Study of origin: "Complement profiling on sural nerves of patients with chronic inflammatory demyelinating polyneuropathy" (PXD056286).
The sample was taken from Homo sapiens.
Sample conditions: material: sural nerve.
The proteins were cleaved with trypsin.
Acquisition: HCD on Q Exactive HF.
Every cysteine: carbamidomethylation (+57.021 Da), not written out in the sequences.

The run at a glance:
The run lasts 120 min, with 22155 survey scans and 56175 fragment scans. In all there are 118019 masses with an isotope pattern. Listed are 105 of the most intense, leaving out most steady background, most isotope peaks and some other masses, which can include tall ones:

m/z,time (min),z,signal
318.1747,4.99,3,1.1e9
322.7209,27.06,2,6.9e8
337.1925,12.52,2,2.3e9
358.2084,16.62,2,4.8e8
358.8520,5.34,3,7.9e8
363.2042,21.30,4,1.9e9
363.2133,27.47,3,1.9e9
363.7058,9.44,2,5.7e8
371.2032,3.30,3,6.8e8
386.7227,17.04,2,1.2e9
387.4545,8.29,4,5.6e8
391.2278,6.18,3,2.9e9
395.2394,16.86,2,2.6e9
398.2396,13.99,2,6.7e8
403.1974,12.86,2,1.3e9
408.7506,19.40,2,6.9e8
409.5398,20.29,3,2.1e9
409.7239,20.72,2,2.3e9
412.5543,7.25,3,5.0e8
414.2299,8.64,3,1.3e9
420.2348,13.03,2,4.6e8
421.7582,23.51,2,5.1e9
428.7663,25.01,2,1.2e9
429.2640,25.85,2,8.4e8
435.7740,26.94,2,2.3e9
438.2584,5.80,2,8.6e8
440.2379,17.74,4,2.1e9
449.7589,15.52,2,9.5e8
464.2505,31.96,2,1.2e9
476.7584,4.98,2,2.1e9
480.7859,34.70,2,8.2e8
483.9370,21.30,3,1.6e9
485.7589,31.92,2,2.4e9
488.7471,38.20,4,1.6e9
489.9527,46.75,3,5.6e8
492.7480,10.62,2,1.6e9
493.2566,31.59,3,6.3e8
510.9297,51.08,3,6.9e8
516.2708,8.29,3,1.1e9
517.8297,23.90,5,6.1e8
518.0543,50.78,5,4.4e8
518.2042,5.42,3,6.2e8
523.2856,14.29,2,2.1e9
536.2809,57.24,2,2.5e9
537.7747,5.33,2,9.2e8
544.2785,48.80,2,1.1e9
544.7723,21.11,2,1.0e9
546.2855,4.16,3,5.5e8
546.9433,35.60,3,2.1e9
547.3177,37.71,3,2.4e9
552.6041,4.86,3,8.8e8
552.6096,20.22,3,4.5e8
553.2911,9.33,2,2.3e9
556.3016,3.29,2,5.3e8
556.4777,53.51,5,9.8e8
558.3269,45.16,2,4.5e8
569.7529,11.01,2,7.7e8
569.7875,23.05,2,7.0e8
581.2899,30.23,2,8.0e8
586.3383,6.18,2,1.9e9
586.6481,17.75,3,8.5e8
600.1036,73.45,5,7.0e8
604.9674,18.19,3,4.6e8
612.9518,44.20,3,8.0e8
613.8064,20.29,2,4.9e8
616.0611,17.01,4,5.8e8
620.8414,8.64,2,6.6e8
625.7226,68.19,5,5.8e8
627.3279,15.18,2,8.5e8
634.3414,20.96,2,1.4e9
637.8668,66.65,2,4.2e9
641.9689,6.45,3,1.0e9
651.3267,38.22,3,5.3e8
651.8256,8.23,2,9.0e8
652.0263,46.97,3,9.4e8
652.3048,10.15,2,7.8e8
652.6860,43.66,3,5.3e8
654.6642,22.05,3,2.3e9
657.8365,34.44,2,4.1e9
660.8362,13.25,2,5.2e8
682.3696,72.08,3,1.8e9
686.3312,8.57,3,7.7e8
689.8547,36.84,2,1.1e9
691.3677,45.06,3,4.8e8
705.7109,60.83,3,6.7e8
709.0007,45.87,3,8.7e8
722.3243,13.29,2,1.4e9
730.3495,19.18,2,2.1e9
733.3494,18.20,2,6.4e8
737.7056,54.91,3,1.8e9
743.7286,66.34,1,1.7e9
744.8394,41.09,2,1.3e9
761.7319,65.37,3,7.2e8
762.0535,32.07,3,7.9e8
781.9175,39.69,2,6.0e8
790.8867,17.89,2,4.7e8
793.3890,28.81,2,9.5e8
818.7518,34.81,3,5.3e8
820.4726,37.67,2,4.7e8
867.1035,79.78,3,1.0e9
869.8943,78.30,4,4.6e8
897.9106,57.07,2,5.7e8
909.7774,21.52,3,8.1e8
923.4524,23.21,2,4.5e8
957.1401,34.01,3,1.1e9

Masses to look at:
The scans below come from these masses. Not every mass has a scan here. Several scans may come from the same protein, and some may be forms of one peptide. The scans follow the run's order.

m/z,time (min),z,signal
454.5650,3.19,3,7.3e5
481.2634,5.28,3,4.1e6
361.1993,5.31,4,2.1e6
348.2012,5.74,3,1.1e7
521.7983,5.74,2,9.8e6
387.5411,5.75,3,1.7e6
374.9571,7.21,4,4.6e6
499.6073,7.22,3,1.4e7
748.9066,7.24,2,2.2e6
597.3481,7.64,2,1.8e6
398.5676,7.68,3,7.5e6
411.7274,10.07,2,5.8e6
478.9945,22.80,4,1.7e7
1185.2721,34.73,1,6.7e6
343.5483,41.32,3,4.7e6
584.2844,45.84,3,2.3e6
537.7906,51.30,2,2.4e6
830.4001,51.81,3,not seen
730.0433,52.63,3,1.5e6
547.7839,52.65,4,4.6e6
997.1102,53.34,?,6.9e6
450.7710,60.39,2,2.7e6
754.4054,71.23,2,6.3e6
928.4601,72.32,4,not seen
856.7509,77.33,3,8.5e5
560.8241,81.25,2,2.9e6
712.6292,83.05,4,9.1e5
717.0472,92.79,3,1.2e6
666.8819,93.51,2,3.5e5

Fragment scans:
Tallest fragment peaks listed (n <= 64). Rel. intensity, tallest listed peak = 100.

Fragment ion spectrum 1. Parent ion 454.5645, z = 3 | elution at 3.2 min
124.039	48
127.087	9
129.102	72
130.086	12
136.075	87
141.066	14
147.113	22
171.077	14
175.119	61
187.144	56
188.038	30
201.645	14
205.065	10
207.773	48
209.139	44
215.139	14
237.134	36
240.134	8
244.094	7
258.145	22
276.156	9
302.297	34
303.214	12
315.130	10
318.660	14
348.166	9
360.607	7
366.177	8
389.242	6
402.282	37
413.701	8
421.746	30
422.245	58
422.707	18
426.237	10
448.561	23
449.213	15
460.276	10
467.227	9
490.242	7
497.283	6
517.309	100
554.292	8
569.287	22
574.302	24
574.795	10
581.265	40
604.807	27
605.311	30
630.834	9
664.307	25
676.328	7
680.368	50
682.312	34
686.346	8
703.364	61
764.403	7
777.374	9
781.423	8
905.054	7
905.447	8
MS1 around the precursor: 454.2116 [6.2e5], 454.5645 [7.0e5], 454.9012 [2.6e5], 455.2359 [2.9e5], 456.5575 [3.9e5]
Peak labels: 517.309 (y4) | 136.075 (imm Y) | 175.119 (y1) | 680.368 (y5) | 209.139 (a2) | 581.265 (b5) | 402.282 (y3) | 237.134 (b2) | 682.312 (b6) | 664.307 (b6-H2O) | 448.561 (prec-H2O^3+) | 449.213 (b4-H2O) | 201.645 (y3^2+) | 303.214 (y2) | 467.227 (b4) | 348.166 (b3-H2O) | 366.177 (b3) | 781.423 (y6) | 490.242 (y8-NH3^2+)
Matches:
1) HVETNTYDVKR - 99%

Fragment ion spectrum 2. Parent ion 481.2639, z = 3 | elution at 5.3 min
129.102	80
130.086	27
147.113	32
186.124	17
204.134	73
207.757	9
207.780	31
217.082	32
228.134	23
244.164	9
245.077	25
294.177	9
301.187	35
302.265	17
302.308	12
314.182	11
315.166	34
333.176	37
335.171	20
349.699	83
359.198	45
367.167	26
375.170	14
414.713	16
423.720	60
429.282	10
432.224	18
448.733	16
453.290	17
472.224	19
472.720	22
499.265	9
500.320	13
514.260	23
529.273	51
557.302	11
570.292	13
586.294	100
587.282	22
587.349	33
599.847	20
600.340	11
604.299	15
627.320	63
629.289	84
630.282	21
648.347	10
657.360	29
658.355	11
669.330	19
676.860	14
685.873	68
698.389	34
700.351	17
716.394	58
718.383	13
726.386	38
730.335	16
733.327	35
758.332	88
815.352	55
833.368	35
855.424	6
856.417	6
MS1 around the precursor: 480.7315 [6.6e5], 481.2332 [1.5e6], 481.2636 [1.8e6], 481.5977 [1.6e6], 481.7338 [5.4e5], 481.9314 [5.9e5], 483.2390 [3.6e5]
Peak labels: 349.699 (y7-H2O^2+) | 129.102 (y1-H2O) | 685.873 (y14^2+) | 627.320 (b7) | 716.394 (y7) | 726.386 (b8) | 301.187 (y3) | 698.389 (y7-H2O) | 587.349 (y6) | 147.113 (y1) | 657.360 (y13^2+) | 130.086 (y1-NH3) | 228.134 (internal GLG) | 599.847 (y12^2+) | 676.860 (y14-H2O^2+) | 570.292 (b6) | 500.320 (y5) | 648.347 (b14^2+) | 429.282 (y4) | 294.177 (y6^2+) | 244.164 (y2) | 855.424 (b9)
Matches:
1) AGDRGLGVESAKGPK - 99%

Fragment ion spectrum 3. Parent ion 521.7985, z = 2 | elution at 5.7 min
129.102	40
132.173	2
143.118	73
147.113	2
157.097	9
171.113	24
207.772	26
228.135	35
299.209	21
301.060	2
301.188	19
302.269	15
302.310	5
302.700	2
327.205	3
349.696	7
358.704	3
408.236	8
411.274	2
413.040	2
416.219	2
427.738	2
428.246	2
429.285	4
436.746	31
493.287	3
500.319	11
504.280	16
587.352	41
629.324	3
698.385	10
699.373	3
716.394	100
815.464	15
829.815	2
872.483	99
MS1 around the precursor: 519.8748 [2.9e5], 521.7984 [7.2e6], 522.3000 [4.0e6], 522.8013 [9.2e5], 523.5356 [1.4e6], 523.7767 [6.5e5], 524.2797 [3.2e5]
Compared with scan 2, the neutral mass is about 399.19 Da lighter. The peaks in common include scan 2's y1, y3, y4, y5, y6 and y7. Moved by the same mass: that scan's b7 to 228.135 (b3 here), b8 to 327.205 (b4 here).
Peak labels: 716.394 (y7) | 872.483 (y9) | 143.118 (a2) | 587.352 (y6) | 129.102 (y1-H2O) | 228.135 (b3) | 436.746 (y9^2+) | 171.113 (b2) | 299.209 (a4) | 301.188 (y3) | 815.464 (y8) | 500.319 (y5) | 698.385 (y7-H2O) | 157.097 (internal GV) | 408.236 (y8^2+) | 349.696 (y7-H2O^2+) | 429.285 (y4) | 493.287 (y10^2+) | 327.205 (b4) | 358.704 (y7^2+) | 699.373 (y7-NH3) | 147.113 (y1) | 427.738 (y9-H2O^2+) | 411.274 (y4-H2O)
Matches:
1) GLGVESAKGPK - 99%

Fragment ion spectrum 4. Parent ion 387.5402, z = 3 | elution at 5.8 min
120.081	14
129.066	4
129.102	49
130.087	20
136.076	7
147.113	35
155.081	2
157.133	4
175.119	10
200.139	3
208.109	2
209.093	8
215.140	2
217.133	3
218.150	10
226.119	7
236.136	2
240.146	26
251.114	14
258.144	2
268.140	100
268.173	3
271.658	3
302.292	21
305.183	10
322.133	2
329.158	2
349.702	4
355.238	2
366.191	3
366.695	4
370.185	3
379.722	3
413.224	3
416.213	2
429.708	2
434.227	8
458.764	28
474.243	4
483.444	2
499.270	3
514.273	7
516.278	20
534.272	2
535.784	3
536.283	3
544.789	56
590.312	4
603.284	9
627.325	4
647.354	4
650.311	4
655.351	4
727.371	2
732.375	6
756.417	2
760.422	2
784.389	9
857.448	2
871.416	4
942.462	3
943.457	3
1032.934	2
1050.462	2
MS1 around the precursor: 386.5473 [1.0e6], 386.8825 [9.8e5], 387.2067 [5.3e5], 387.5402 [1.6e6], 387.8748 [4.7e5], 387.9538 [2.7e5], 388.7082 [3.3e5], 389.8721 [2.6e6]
Peak labels: 544.789 (y11^2+) | 129.102 (y1-H2O) | 147.113 (y1) | 458.764 (y9^2+) | 130.087 (y1-NH3) | 516.278 (y10^2+) | 218.150 (y2) | 305.183 (y3) | 434.227 (y4) | 129.066 (b2) | 590.312 (y6) | 627.325 (b7) | 536.283 (y11-H2O^2+ iso1) | 535.784 (y11-H2O^2+) | 200.139 (y2-H2O) | 942.462 (b10) | 258.144 (y5-H2O^2+) | 416.213 (y4-H2O) | 329.158 (internal GDR) | 760.422 (y8)
Matches:
1) AGDRGLGVESAK isolated at M+1 - 99%

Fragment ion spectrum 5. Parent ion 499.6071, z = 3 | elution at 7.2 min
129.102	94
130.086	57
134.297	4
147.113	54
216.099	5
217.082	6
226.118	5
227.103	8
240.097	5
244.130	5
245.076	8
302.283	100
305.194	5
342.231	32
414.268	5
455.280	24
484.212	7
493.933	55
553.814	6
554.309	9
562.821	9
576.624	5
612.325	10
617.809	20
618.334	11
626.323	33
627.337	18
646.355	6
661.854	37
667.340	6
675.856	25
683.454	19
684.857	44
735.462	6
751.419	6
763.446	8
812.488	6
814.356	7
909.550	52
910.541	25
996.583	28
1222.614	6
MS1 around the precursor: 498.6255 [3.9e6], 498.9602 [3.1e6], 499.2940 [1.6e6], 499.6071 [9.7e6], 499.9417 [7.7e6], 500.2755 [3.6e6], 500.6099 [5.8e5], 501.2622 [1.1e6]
Peak labels: 129.102 (y1-H2O) | 130.086 (y1-NH3) | 493.933 (prec-NH3^3+) | 147.113 (y1) | 909.550 (y8) | 684.857 (y12^2+) | 626.323 (b11^2+) | 342.231 (y6^2+) | 996.583 (y9) | 675.856 (b12^2+) | 455.280 (y8^2+) | 617.809 (b11-NH3^2+) | 683.454 (y6) | 627.337 (y11^2+) | 618.334 (y11-H2O^2+) | 562.821 (y10^2+) | 554.309 (y10-NH3^2+) | 245.076 (internal DE) | 227.103 (b2-NH3) | 814.356 (b7) | 484.212 (b4-NH3) | 553.814 (y10-H2O^2+) | 812.488 (y7) | 667.340 (b12-NH3^2+) | 217.082 (internal DE-CO) | 244.130 (b2) | 414.268 (y4) | 216.099 (internal QS) | 226.118 (b2-H2O)
Matches:
1) KDEQSPELRPAVK - 99%

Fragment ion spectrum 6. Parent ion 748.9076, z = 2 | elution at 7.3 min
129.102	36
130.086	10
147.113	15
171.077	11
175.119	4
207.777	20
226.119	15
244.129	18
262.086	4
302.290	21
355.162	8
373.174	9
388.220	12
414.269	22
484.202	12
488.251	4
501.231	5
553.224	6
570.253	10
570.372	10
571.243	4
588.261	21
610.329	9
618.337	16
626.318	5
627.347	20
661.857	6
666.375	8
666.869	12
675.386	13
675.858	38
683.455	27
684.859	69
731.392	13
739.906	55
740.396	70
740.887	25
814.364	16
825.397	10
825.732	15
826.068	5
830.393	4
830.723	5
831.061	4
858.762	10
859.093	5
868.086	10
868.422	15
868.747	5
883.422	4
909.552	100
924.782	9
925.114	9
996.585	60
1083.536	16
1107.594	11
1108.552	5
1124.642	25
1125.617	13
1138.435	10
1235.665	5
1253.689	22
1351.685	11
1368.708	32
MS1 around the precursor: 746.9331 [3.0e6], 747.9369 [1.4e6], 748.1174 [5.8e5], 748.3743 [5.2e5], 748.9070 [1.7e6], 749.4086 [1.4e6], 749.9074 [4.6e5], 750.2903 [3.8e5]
Same neutral mass as scan 5, in a different charge state and at about the same time. Shared peaks include that scan's b12^2+, y1, y4, y6, y8, y9, y11^2+ and y12^2+.
Peak labels: 909.552 (y8) | 740.396 (prec-NH3^2+) | 684.859 (y12^2+) | 996.585 (y9) | 739.906 (prec-H2O^2+) | 675.858 (b12^2+) | 129.102 (y1-H2O) | 1368.708 (y12) | 683.455 (y6) | 1124.642 (y10) | 1253.689 (y11) | 414.269 (y4) | 588.261 (b5) | 627.347 (y11^2+) | 244.129 (b2) | 1083.536 (b9) | 618.337 (y11-H2O^2+) | 814.364 (b7) | 226.119 (b2-H2O) | 147.113 (y1) | 484.202 (b4-NH3) | 1351.685 (y12-NH3) | 570.253 (b5-H2O) | 130.086 (y1-NH3) | 570.372 (y5) | 373.174 (b3) | 355.162 (b3-H2O) | 626.318 (b11^2+) | 1235.665 (y11-H2O) | 501.231 (b4) | 571.243 (b5-NH3)
Matches:
1) KDEQSPELRPAVK - 99%

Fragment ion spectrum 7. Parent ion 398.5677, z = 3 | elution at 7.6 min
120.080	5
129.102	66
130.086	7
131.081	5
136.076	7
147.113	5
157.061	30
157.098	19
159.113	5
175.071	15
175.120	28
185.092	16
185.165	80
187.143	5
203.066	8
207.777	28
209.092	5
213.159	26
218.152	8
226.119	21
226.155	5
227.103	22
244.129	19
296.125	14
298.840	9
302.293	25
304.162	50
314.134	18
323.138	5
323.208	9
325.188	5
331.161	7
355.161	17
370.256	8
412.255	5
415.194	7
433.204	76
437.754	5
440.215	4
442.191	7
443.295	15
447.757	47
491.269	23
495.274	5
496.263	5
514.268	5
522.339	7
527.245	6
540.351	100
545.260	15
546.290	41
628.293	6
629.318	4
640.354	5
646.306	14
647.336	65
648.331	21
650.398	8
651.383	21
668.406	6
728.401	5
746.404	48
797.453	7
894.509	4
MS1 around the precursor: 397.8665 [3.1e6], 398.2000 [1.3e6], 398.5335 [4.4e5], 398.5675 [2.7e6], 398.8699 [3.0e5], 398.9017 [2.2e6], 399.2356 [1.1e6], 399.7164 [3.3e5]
Peak labels: 540.351 (y5) | 185.165 (a2) | 129.102 (y1-H2O) | 447.757 (y8^2+) | 213.159 (b2) | 491.269 (y9^2+) | 651.383 (y6-NH3) | 314.134 (internal SPE) | 355.161 (internal PEQ) | 443.295 (y4) | 296.125 (internal SPE-H2O) | 323.208 (internal PPK) | 298.840 (y8^3+) | 218.152 (y2) | 442.191 (internal SPEQ) | 130.086 (y1-NH3) | 797.453 (y7) | 668.406 (y6) | 147.113 (y1) | 894.509 (y8)
Matches:
1) LVSPEQPPKAK - 99%
Apparently also in the isolation window: SDDKVTLEER [z=3] - 175.120 (y1) | 203.066 (b2) | 304.162 (y2) | 433.204 (y3) | 545.260 (b5) | 546.290 (y4) | 646.306 (b6) | 647.336 (y5) | 746.404 (y6)

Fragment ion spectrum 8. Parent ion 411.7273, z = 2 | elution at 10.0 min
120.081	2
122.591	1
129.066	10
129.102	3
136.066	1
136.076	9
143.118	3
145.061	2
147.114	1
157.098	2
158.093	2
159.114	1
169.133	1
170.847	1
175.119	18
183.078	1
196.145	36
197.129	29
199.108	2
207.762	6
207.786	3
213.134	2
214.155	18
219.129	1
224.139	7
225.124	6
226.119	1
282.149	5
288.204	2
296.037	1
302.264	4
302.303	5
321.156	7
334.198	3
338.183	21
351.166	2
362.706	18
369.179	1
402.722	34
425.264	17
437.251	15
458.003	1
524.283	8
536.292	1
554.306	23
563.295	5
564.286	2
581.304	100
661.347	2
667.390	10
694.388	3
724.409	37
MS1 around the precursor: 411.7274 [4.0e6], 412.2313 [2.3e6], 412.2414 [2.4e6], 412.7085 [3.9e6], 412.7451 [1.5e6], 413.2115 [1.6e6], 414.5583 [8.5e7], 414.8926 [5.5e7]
Peak labels: 581.304 (y5) | 402.722 (prec-H2O^2+) | 338.183 (y2) | 214.155 (a2) | 175.119 (y1) | 437.251 (y3) | 136.076 (imm Y) | 524.283 (y4) | 224.139 (b2-H2O) | 321.156 (y2-NH3) | 225.124 (b2-NH3) | 563.295 (y5-H2O) | 694.388 (y6) | 158.093 (y1-NH3) | 145.061 (internal GS) | 369.179 (b4-NH3)
Matches:
1) QIGSVYR - 99%
Apparently also in the isolation window: VGLEHLR [z=2] - 157.098 (b2) | 288.204 (y2) | 425.264 (y3) | 554.306 (y4) | 667.390 (y5) | 724.409 (y6)

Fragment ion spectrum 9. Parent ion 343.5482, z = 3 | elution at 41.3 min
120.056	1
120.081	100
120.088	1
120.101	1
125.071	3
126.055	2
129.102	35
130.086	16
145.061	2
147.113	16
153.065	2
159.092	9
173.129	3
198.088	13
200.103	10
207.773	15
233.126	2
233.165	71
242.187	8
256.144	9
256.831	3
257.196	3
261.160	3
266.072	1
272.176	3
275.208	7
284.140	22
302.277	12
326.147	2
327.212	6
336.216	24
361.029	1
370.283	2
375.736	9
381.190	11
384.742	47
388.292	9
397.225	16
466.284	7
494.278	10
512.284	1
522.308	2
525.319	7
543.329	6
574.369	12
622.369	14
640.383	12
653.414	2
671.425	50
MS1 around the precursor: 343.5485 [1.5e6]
Peak labels: 120.081 (imm F) | 233.165 (a2) | 671.425 (y5) | 384.742 (y6^2+) | 129.102 (y1-H2O) | 336.216 (y5^2+) | 284.140 (internal PW) | 147.113 (y1) | 397.225 (internal PWL) | 130.086 (y1-NH3) | 622.369 (internal PPWLK) | 574.369 (y4) | 381.190 (internal PPW) | 494.278 (internal IPPW) | 388.292 (y3) | 256.144 (internal PW-CO) | 159.092 (imm W) | 242.187 (internal LK) | 275.208 (y2) | 525.319 (internal PWLK) | 256.831 (y6^3+) | 261.160 (b2) | 257.196 (y2-H2O) | 370.283 (y3-H2O)
Matches:
1) FIPPWLKK - 99%

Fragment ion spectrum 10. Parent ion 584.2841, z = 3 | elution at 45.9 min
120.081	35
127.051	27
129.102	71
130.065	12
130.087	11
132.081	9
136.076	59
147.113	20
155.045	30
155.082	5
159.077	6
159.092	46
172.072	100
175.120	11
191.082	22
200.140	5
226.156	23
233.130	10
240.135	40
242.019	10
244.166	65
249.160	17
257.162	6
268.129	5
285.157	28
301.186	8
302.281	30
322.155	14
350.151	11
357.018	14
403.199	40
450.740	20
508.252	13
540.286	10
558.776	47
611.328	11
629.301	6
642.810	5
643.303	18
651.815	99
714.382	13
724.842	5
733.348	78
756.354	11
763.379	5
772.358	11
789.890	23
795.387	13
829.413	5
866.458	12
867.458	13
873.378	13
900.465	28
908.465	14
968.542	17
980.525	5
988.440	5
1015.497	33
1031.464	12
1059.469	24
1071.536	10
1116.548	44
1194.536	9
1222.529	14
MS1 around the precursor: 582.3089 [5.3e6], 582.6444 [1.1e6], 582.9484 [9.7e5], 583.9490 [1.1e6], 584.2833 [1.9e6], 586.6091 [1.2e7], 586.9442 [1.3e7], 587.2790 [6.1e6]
Peak labels: 172.072 (b2) | 651.815 (y10^2+) | 733.348 (y11^2+) | 129.102 (y1-H2O) | 244.166 (y2) | 136.076 (imm Y) | 558.776 (y9^2+) | 159.092 (imm W) | 1116.548 (y9) | 1015.497 (y8) | 155.045 (b2-NH3) | 900.465 (y7) | 285.157 (b3) | 226.156 (y2-H2O) | 789.890 (y12^2+) | 147.113 (y1) | 450.740 (y7^2+) | 643.303 (y10-NH3^2+) | 322.155 (internal YW-CO) | 508.252 (y8^2+) | 350.151 (internal YW) | 130.087 (y1-NH3) | 257.162 (a3) | 268.129 (b3-NH3) | 642.810 (y10-H2O^2+) | 724.842 (y11-NH3^2+)
Matches:
1) GNLYWTDWNREAPK isolated at M+1 - 99%

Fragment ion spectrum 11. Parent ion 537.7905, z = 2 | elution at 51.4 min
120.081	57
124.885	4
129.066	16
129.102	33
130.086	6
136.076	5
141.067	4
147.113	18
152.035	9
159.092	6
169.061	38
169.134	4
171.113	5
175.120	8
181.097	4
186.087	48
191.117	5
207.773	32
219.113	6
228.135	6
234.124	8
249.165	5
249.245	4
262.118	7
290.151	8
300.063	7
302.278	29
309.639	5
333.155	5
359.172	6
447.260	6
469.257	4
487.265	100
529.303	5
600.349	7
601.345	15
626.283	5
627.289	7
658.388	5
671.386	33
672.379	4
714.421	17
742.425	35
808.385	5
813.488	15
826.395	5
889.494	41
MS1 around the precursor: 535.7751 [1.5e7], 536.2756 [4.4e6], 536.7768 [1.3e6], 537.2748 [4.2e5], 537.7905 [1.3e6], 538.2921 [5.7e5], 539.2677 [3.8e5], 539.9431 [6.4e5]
Peak labels: 487.265 (y4) | 120.081 (imm F) | 186.087 (b2) | 889.494 (y8) | 169.061 (b2-NH3) | 742.425 (y7) | 671.386 (y6) | 129.102 (y1-H2O) | 147.113 (y1) | 290.151 (internal FAA) | 600.349 (y5) | 159.092 (imm W) | 130.086 (y1-NH3) | 219.113 (internal FA) | 191.117 (internal FA-CO) | 333.155 (b3) | 469.257 (y4-H2O)
Matches:
1) GQFAALPGWK - 99%

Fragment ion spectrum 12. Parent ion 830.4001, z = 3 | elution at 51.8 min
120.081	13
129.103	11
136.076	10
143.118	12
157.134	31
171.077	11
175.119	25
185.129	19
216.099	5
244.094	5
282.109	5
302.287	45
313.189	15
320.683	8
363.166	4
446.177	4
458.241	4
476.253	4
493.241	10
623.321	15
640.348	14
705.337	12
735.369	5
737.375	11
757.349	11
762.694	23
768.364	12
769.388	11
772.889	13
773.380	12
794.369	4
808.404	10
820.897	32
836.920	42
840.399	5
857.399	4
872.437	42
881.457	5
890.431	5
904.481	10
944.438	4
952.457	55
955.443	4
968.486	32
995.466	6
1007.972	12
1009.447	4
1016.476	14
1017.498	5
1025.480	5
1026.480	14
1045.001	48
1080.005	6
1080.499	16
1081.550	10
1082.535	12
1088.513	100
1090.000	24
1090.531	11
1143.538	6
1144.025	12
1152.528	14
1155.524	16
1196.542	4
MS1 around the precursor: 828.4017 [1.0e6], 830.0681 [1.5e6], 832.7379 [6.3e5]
Peak labels: none made
Matches: none found

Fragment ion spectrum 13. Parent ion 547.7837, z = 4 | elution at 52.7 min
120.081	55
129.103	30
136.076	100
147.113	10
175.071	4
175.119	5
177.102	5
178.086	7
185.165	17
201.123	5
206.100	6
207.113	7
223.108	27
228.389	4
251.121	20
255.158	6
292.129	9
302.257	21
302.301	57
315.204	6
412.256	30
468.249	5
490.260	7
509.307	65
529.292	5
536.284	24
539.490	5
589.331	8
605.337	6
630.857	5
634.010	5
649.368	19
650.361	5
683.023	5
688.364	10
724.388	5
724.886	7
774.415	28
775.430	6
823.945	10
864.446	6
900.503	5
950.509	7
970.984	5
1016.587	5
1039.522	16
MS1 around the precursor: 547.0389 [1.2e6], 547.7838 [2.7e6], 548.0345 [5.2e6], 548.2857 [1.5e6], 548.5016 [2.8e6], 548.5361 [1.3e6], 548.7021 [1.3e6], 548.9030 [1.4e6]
Peak labels: 136.076 (imm Y) | 509.307 (y5) | 120.081 (imm F) | 412.256 (y4) | 129.103 (y1-H2O) | 774.415 (y14^2+) | 223.108 (a2) | 688.364 (y12^2+) | 823.945 (y15^2+) | 147.113 (y1) | 292.129 (internal SGF) | 255.158 (y5^2+) | 315.204 (y3) | 1016.587 (y9) | 630.857 (y11^2+) | 201.123 (y2-NH3) | 175.071 (internal SS)
Matches:
1) YSSGFVTADMIKEHLPPPAK - 90%

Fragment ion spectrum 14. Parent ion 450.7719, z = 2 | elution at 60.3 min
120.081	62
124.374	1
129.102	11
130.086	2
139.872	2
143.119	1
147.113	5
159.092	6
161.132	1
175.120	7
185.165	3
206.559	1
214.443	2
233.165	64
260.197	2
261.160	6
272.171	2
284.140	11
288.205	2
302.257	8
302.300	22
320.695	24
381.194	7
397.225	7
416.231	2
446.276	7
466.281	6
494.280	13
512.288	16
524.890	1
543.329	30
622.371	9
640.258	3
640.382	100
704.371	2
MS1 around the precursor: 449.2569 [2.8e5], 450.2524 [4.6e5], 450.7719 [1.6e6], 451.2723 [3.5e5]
Compared with scan 9, the neutral mass is about 128.09 Da lighter. Recurring here: scan 9's b2 and y1. Moved by the same mass, divided by the ion's charge: that scan's y3 to 260.197 (y2 here), y4 to 446.276 (y3 here), y5 to 543.329 (y4 here), y5^2+ to 272.171 (y4^2+ here), y6^2+ to 320.695 (y5^2+ here).
Peak labels: 640.382 (y5) | 233.165 (a2) | 120.081 (imm F) | 543.329 (y4) | 320.695 (y5^2+) | 494.280 (internal IPPW) | 284.140 (internal PW) | 129.102 (y1-H2O) | 381.194 (internal PPW) | 397.225 (internal PWL) | 446.276 (y3) | 261.160 (b2) | 159.092 (imm W) | 147.113 (y1) | 272.171 (y4^2+) | 260.197 (y2) | 130.086 (y1-NH3)
Matches:
1) FIPPWLK - 95%

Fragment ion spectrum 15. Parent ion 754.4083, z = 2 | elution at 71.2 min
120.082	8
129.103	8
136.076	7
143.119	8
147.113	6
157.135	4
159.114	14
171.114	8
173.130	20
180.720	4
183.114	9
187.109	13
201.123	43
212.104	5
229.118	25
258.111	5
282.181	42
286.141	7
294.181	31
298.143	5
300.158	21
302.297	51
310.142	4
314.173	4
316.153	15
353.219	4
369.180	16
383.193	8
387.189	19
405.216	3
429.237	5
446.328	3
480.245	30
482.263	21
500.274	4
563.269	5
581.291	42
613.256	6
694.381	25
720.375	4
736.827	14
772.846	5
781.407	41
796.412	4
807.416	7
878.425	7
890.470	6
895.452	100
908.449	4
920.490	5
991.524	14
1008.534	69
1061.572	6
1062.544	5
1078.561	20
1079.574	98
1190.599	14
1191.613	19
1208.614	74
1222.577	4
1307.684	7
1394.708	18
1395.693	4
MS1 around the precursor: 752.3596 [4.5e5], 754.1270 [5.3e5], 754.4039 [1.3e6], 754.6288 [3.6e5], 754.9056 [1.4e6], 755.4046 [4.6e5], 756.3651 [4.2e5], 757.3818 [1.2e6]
Peak labels: 895.452 (y8) | 1079.574 (y10) | 1208.614 (y11) | 1008.534 (y9) | 201.123 (b2) | 282.181 (b3-H2O) | 581.291 (y5) | 781.407 (y7) | 294.181 (y2) | 480.245 (y4) | 229.118 (internal VE) | 694.381 (y6) | 300.158 (internal VEA) | 482.263 (b5-H2O) | 173.130 (a2) | 387.189 (internal SVEA) | 1191.613 (y11-H2O iso1) | 1394.708 (y13) | 991.524 (y9-NH3) | 159.114 (internal SV-CO) | 1190.599 (y11-H2O) | 187.109 (internal SV) | 183.114 (b2-H2O) | 129.103 (y1-H2O) | 120.082 (imm F) | 878.425 (y8-NH3) | 1307.684 (y12) | 147.113 (y1) | 1061.572 (y10-H2O) | 1062.544 (y10-NH3) | 429.237 (b4) | 314.173 (internal EAL) | 500.274 (b5) | 796.412 (b8-H2O) | 405.216 (y3-H2O)
Matches:
1) LSVEALNSLTGEFK - 90%
Apparently also in the isolation window: VADALTNAVAHVDDM[+15.9949]PNALSALSDLHAHK [z=4] - 171.114 (b2) | 286.141 (b3) | 720.375 (y6) | 807.416 (y7) | 920.490 (y8) | 1078.561 (y10)

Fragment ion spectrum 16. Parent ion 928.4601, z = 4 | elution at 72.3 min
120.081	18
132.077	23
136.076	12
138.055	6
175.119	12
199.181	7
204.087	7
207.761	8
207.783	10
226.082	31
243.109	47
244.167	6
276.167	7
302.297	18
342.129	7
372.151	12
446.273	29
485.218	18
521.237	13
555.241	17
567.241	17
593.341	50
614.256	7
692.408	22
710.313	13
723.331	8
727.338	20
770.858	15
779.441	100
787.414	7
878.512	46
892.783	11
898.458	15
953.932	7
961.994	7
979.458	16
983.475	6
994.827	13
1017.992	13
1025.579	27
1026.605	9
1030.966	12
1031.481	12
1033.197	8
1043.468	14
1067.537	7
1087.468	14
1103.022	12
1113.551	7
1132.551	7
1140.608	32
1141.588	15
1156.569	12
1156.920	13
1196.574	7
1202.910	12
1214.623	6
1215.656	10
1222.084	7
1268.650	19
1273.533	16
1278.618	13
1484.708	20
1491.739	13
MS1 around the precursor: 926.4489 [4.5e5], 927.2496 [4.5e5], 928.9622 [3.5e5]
Peak labels: 779.441 (y7) | 593.341 (y5) | 243.109 (b2) | 878.512 (y8) | 1140.608 (y10) | 226.082 (b2-NH3) | 446.273 (y4) | 1025.579 (y9) | 692.408 (y6) | 727.338 (b6) | 120.081 (imm F) | 555.241 (internal PEDVN) | 710.313 (b6-NH3) | 994.827 (y26^3+) | 1491.739 (y26^2+) | 175.119 (y1) | 136.076 (imm Y) | 1156.569 (b20^2+) | 372.151 (internal NQE) | 342.129 (internal PED) | 614.256 (b5) | 276.167 (y2) | 1214.623 (y21^2+)
Matches:
1) NQNQELPEDVNPAKKENYLSEQDFVSVFGITR isolated at M+2 - 98%

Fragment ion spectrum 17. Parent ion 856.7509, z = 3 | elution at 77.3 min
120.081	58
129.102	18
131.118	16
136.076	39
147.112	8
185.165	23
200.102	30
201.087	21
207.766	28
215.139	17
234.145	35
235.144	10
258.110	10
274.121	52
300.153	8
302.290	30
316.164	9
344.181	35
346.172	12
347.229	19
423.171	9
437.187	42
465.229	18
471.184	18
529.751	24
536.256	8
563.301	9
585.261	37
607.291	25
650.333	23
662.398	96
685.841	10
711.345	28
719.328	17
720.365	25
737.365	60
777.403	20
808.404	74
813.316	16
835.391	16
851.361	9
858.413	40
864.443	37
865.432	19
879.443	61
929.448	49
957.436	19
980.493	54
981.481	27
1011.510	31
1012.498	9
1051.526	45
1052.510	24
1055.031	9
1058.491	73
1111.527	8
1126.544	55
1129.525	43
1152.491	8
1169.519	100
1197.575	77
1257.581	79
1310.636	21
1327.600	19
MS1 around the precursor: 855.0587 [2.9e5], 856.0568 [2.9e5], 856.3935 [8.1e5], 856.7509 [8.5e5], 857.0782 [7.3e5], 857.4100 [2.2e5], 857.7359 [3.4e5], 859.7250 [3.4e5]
Peak labels: 1257.581 (b10) | 1197.575 (y11) | 1058.491 (b8) | 120.081 (b2-NH3^2+) | 1126.544 (y10) | 929.448 (b7) | 1129.525 (b9) | 858.413 (b6) | 136.076 (imm Y) | 864.443 (y8) | 234.145 (y2) | 1011.510 (y9) | 200.102 (internal AQ) | 711.345 (b5) | 529.751 (b8^2+) | 201.087 (internal AE) | 777.403 (y7) | 347.229 (y3) | 465.229 (b7^2+) | 129.102 (y1-H2O) | 685.841 (b11^2+) | 316.164 (internal PAF) | 1111.527 (b9-H2O) | 300.153 (internal IAD) | 147.112 (y1)
Matches:
1) VREYYFAEAQIADFSDPAFISK isolated at M+1 - 90%

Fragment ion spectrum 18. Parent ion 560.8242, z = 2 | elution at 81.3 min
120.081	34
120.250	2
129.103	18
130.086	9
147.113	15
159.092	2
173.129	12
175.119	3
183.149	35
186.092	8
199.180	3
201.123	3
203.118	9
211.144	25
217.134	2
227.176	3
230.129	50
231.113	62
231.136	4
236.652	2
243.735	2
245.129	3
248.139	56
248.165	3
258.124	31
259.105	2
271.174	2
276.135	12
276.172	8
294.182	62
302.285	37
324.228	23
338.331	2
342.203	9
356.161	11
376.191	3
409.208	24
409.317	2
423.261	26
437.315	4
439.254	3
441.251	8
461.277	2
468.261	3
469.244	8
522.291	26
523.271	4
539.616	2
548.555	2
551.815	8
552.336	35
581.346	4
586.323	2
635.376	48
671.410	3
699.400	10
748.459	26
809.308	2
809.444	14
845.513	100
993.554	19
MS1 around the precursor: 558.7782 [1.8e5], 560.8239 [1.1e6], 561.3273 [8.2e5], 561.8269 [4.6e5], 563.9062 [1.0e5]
Peak labels: 845.513 (y7) | 294.182 (y2) | 248.139 (a2) | 635.376 (y5) | 552.336 (internal PILLD) | 183.149 (internal PI-CO) | 120.081 (imm F) | 258.124 (b2-H2O) | 748.459 (y6) | 522.291 (y4) | 423.261 (y7^2+) | 211.144 (internal PI) | 409.208 (y3) | 324.228 (internal PIL) | 129.103 (y1-H2O) | 147.113 (y1) | 276.135 (b2) | 356.161 (b3-NH3) | 342.203 (internal LLD) | 130.086 (y1-NH3) | 469.244 (b4-NH3) | 276.172 (y2-H2O) | 551.815 (prec-H2O^2+) | 581.346 (b5-H2O) | 437.315 (internal PILL) | 227.176 (internal IL) | 199.180 (internal IL-CO) | 468.261 (b4-H2O) | 245.129 (internal FP) | 217.134 (internal FP-CO) | 259.105 (b2-NH3)
Matches:
1) QFPILLDFK - 99%

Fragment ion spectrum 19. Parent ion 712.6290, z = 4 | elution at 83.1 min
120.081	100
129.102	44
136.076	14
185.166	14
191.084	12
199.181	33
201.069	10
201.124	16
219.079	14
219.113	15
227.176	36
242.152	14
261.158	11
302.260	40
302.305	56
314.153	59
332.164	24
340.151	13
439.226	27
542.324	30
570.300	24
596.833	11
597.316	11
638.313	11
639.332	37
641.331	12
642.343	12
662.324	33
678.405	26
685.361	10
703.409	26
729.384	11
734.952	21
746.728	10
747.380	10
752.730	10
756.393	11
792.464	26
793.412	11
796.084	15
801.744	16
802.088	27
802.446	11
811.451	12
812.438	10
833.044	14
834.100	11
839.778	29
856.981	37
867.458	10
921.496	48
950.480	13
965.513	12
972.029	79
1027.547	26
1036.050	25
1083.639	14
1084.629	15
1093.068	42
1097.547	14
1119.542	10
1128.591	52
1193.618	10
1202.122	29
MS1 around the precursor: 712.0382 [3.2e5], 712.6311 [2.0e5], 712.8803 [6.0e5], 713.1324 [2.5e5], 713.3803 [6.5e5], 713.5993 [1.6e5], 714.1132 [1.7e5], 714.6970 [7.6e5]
Peak labels: 120.081 (imm F) | 972.029 (y16^2+) | 314.153 (b3-H2O) | 1128.591 (y19^2+) | 921.496 (y15^2+) | 1093.068 (y18^2+) | 856.981 (y14^2+) | 227.176 (internal LI) | 199.181 (internal LI-CO) | 1202.122 (y20^2+) | 792.464 (y13^2+) | 1027.547 (y17-NH3^2+) | 678.405 (y11^2+) | 1036.050 (y17^2+) | 332.164 (b3) | 734.952 (y12^2+) | 201.124 (internal SL) | 801.744 (y20^3+) | 219.113 (internal FA) | 219.079 (b2) | 191.084 (a2) | 261.158 (internal IF) | 201.069 (b2-H2O) | 752.730 (y19^3+) | 1193.618 (y20-NH3^2+)
Matches:
1) MSLIFANQTEEDILVRKELEEIAR - 99%

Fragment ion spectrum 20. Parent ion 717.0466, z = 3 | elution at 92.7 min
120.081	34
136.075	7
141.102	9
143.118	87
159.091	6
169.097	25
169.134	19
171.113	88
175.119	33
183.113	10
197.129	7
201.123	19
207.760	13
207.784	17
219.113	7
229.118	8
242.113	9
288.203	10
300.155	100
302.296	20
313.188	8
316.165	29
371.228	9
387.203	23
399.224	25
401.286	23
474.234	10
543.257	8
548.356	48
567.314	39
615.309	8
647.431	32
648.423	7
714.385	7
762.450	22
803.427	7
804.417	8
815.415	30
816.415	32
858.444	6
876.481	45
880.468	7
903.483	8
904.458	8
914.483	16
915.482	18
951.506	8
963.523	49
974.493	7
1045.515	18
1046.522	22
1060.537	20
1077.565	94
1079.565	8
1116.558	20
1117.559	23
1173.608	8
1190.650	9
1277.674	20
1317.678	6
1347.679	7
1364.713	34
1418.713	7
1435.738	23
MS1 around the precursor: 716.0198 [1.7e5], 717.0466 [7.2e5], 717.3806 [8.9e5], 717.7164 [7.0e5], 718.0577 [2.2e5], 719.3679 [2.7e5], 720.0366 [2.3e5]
Peak labels: 300.155 (b3) | 1077.565 (y9) | 171.113 (b2) | 143.118 (a2) | 963.523 (y8) | 548.356 (y4) | 567.314 (b6) | 120.081 (imm F) | 1364.713 (y12) | 175.119 (y1) | 316.165 (internal PAF) | 169.097 (internal PA) | 399.224 (b4) | 387.203 (internal PAFA) | 401.286 (y3) | 762.450 (y6) | 1277.674 (y11) | 1060.537 (y9-NH3) | 169.134 (internal VP-CO) | 201.123 (internal SL) | 288.203 (y2) | 474.234 (internal PAFAS) | 183.113 (internal SL-H2O) | 371.228 (a4) | 1190.650 (y10) | 141.102 (internal PA-CO) | 229.118 (internal VE) | 714.385 (b7) | 197.129 (internal VP) | 1418.713 (y13-NH3) | 1347.679 (y12-NH3) | 219.113 (internal AF)
Matches:
1) AVEVPAFASSLNSNDVFLLR - 99%
Apparently also in the isolation window: SGPVEDFVSLAMVGGHLEFR [z=3] - 242.113 (b3) | 815.415 (y7) | 914.483 (y8) | 1116.558 (y10)

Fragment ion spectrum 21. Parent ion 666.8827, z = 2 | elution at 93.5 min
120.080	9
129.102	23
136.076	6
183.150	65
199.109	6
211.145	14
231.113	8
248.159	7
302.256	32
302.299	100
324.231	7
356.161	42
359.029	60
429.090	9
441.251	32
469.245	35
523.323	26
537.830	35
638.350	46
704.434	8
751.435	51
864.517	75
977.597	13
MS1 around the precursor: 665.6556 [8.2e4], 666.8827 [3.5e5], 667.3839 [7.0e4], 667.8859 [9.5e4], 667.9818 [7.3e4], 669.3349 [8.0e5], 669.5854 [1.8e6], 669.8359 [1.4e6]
Peak labels: 864.517 (y7) | 183.150 (internal PI-CO) | 751.435 (y6) | 638.350 (y5) | 356.161 (b3) | 469.245 (b4) | 537.830 (y9^2+) | 441.251 (a4) | 523.323 (y4) | 129.102 (y1-H2O) | 211.145 (internal PI) | 977.597 (y8) | 120.080 (imm F) | 231.113 (a2) | 248.159 (y2)
Matches:
1) [-17.0265]-QFPILLDFKTK - 99%

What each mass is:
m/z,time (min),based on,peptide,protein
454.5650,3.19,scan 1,HVETNTYDVKR,AVIL
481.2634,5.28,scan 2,AGDRGLGVESAKGPK,MPZ
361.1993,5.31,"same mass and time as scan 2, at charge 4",AGDRGLGVESAKGPK,MPZ
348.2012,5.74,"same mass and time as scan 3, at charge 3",GLGVESAKGPK,MPZ
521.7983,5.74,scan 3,GLGVESAKGPK,MPZ
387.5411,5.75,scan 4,AGDRGLGVESAK isolated at M+1,MPZ
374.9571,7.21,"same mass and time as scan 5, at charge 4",KDEQSPELRPAVK,MPZ
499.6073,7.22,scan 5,KDEQSPELRPAVK,MPZ
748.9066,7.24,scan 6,KDEQSPELRPAVK,MPZ
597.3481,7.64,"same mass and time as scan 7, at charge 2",LVSPEQPPKAK,EPB41L2
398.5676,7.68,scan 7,LVSPEQPPKAK,EPB41L2
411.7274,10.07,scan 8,QIGSVYR,HRG
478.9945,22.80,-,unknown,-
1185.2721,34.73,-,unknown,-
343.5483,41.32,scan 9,FIPPWLKK,EPB41L2
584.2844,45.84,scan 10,GNLYWTDWNREAPK isolated at M+1,NID2
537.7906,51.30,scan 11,GQFAALPGWK,AVIL
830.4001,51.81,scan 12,unknown,-
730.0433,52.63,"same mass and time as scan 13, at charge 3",YSSGFVTADMIKEHLPPPAK,CYB5R2
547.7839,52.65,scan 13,YSSGFVTADMIKEHLPPPAK,CYB5R2
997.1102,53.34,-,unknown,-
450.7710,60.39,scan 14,FIPPWLK,EPB41L2
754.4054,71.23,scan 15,LSVEALNSLTGEFK,CKM
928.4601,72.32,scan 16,NQNQELPEDVNPAKKENYLSEQDFVSVFGITR isolated at M+2,AVIL
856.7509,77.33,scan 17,VREYYFAEAQIADFSDPAFISK isolated at M+1,SERPIND1
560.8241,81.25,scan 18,QFPILLDFK,SERPIND1
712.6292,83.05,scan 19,MSLIFANQTEEDILVRKELEEIAR,CYB5R2
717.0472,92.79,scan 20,AVEVPAFASSLNSNDVFLLR,AVIL
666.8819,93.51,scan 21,[-17.0265]-QFPILLDFKTK,SERPIND1

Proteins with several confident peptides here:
- Scans 1, 11, 16 and 20: 4 peptides of Advillin (AVIL, O75366). These scans cover residues 125-135, 527-546 and 767-808 of its 819 residues.
- Scans 2, 3, 4, 5 and 6: 4 peptides of Isoform L-MPZ of Myelin protein P0 (MPZ, P25189-2). These scans cover residues 254-268 and 278-290 of its 311 residues.
- Scans 7, 9 and 14: 3 peptides of Band 4.1-like protein 2 (EPB41L2, O43491). These scans cover residues 77-84 and 497-507 of its 1005 residues.
- Scans 13 and 19: 2 peptides of NADH-cytochrome b5 reductase 2 (CYB5R2, Q6BCY4). These scans cover residues 179-202 and 223-242 of its 276 residues.
- Scans 17, 18 and 21: 3 peptides of Heparin cofactor 2 (SERPIND1, P05546). These scans cover residues 229-261 of its 499 residues.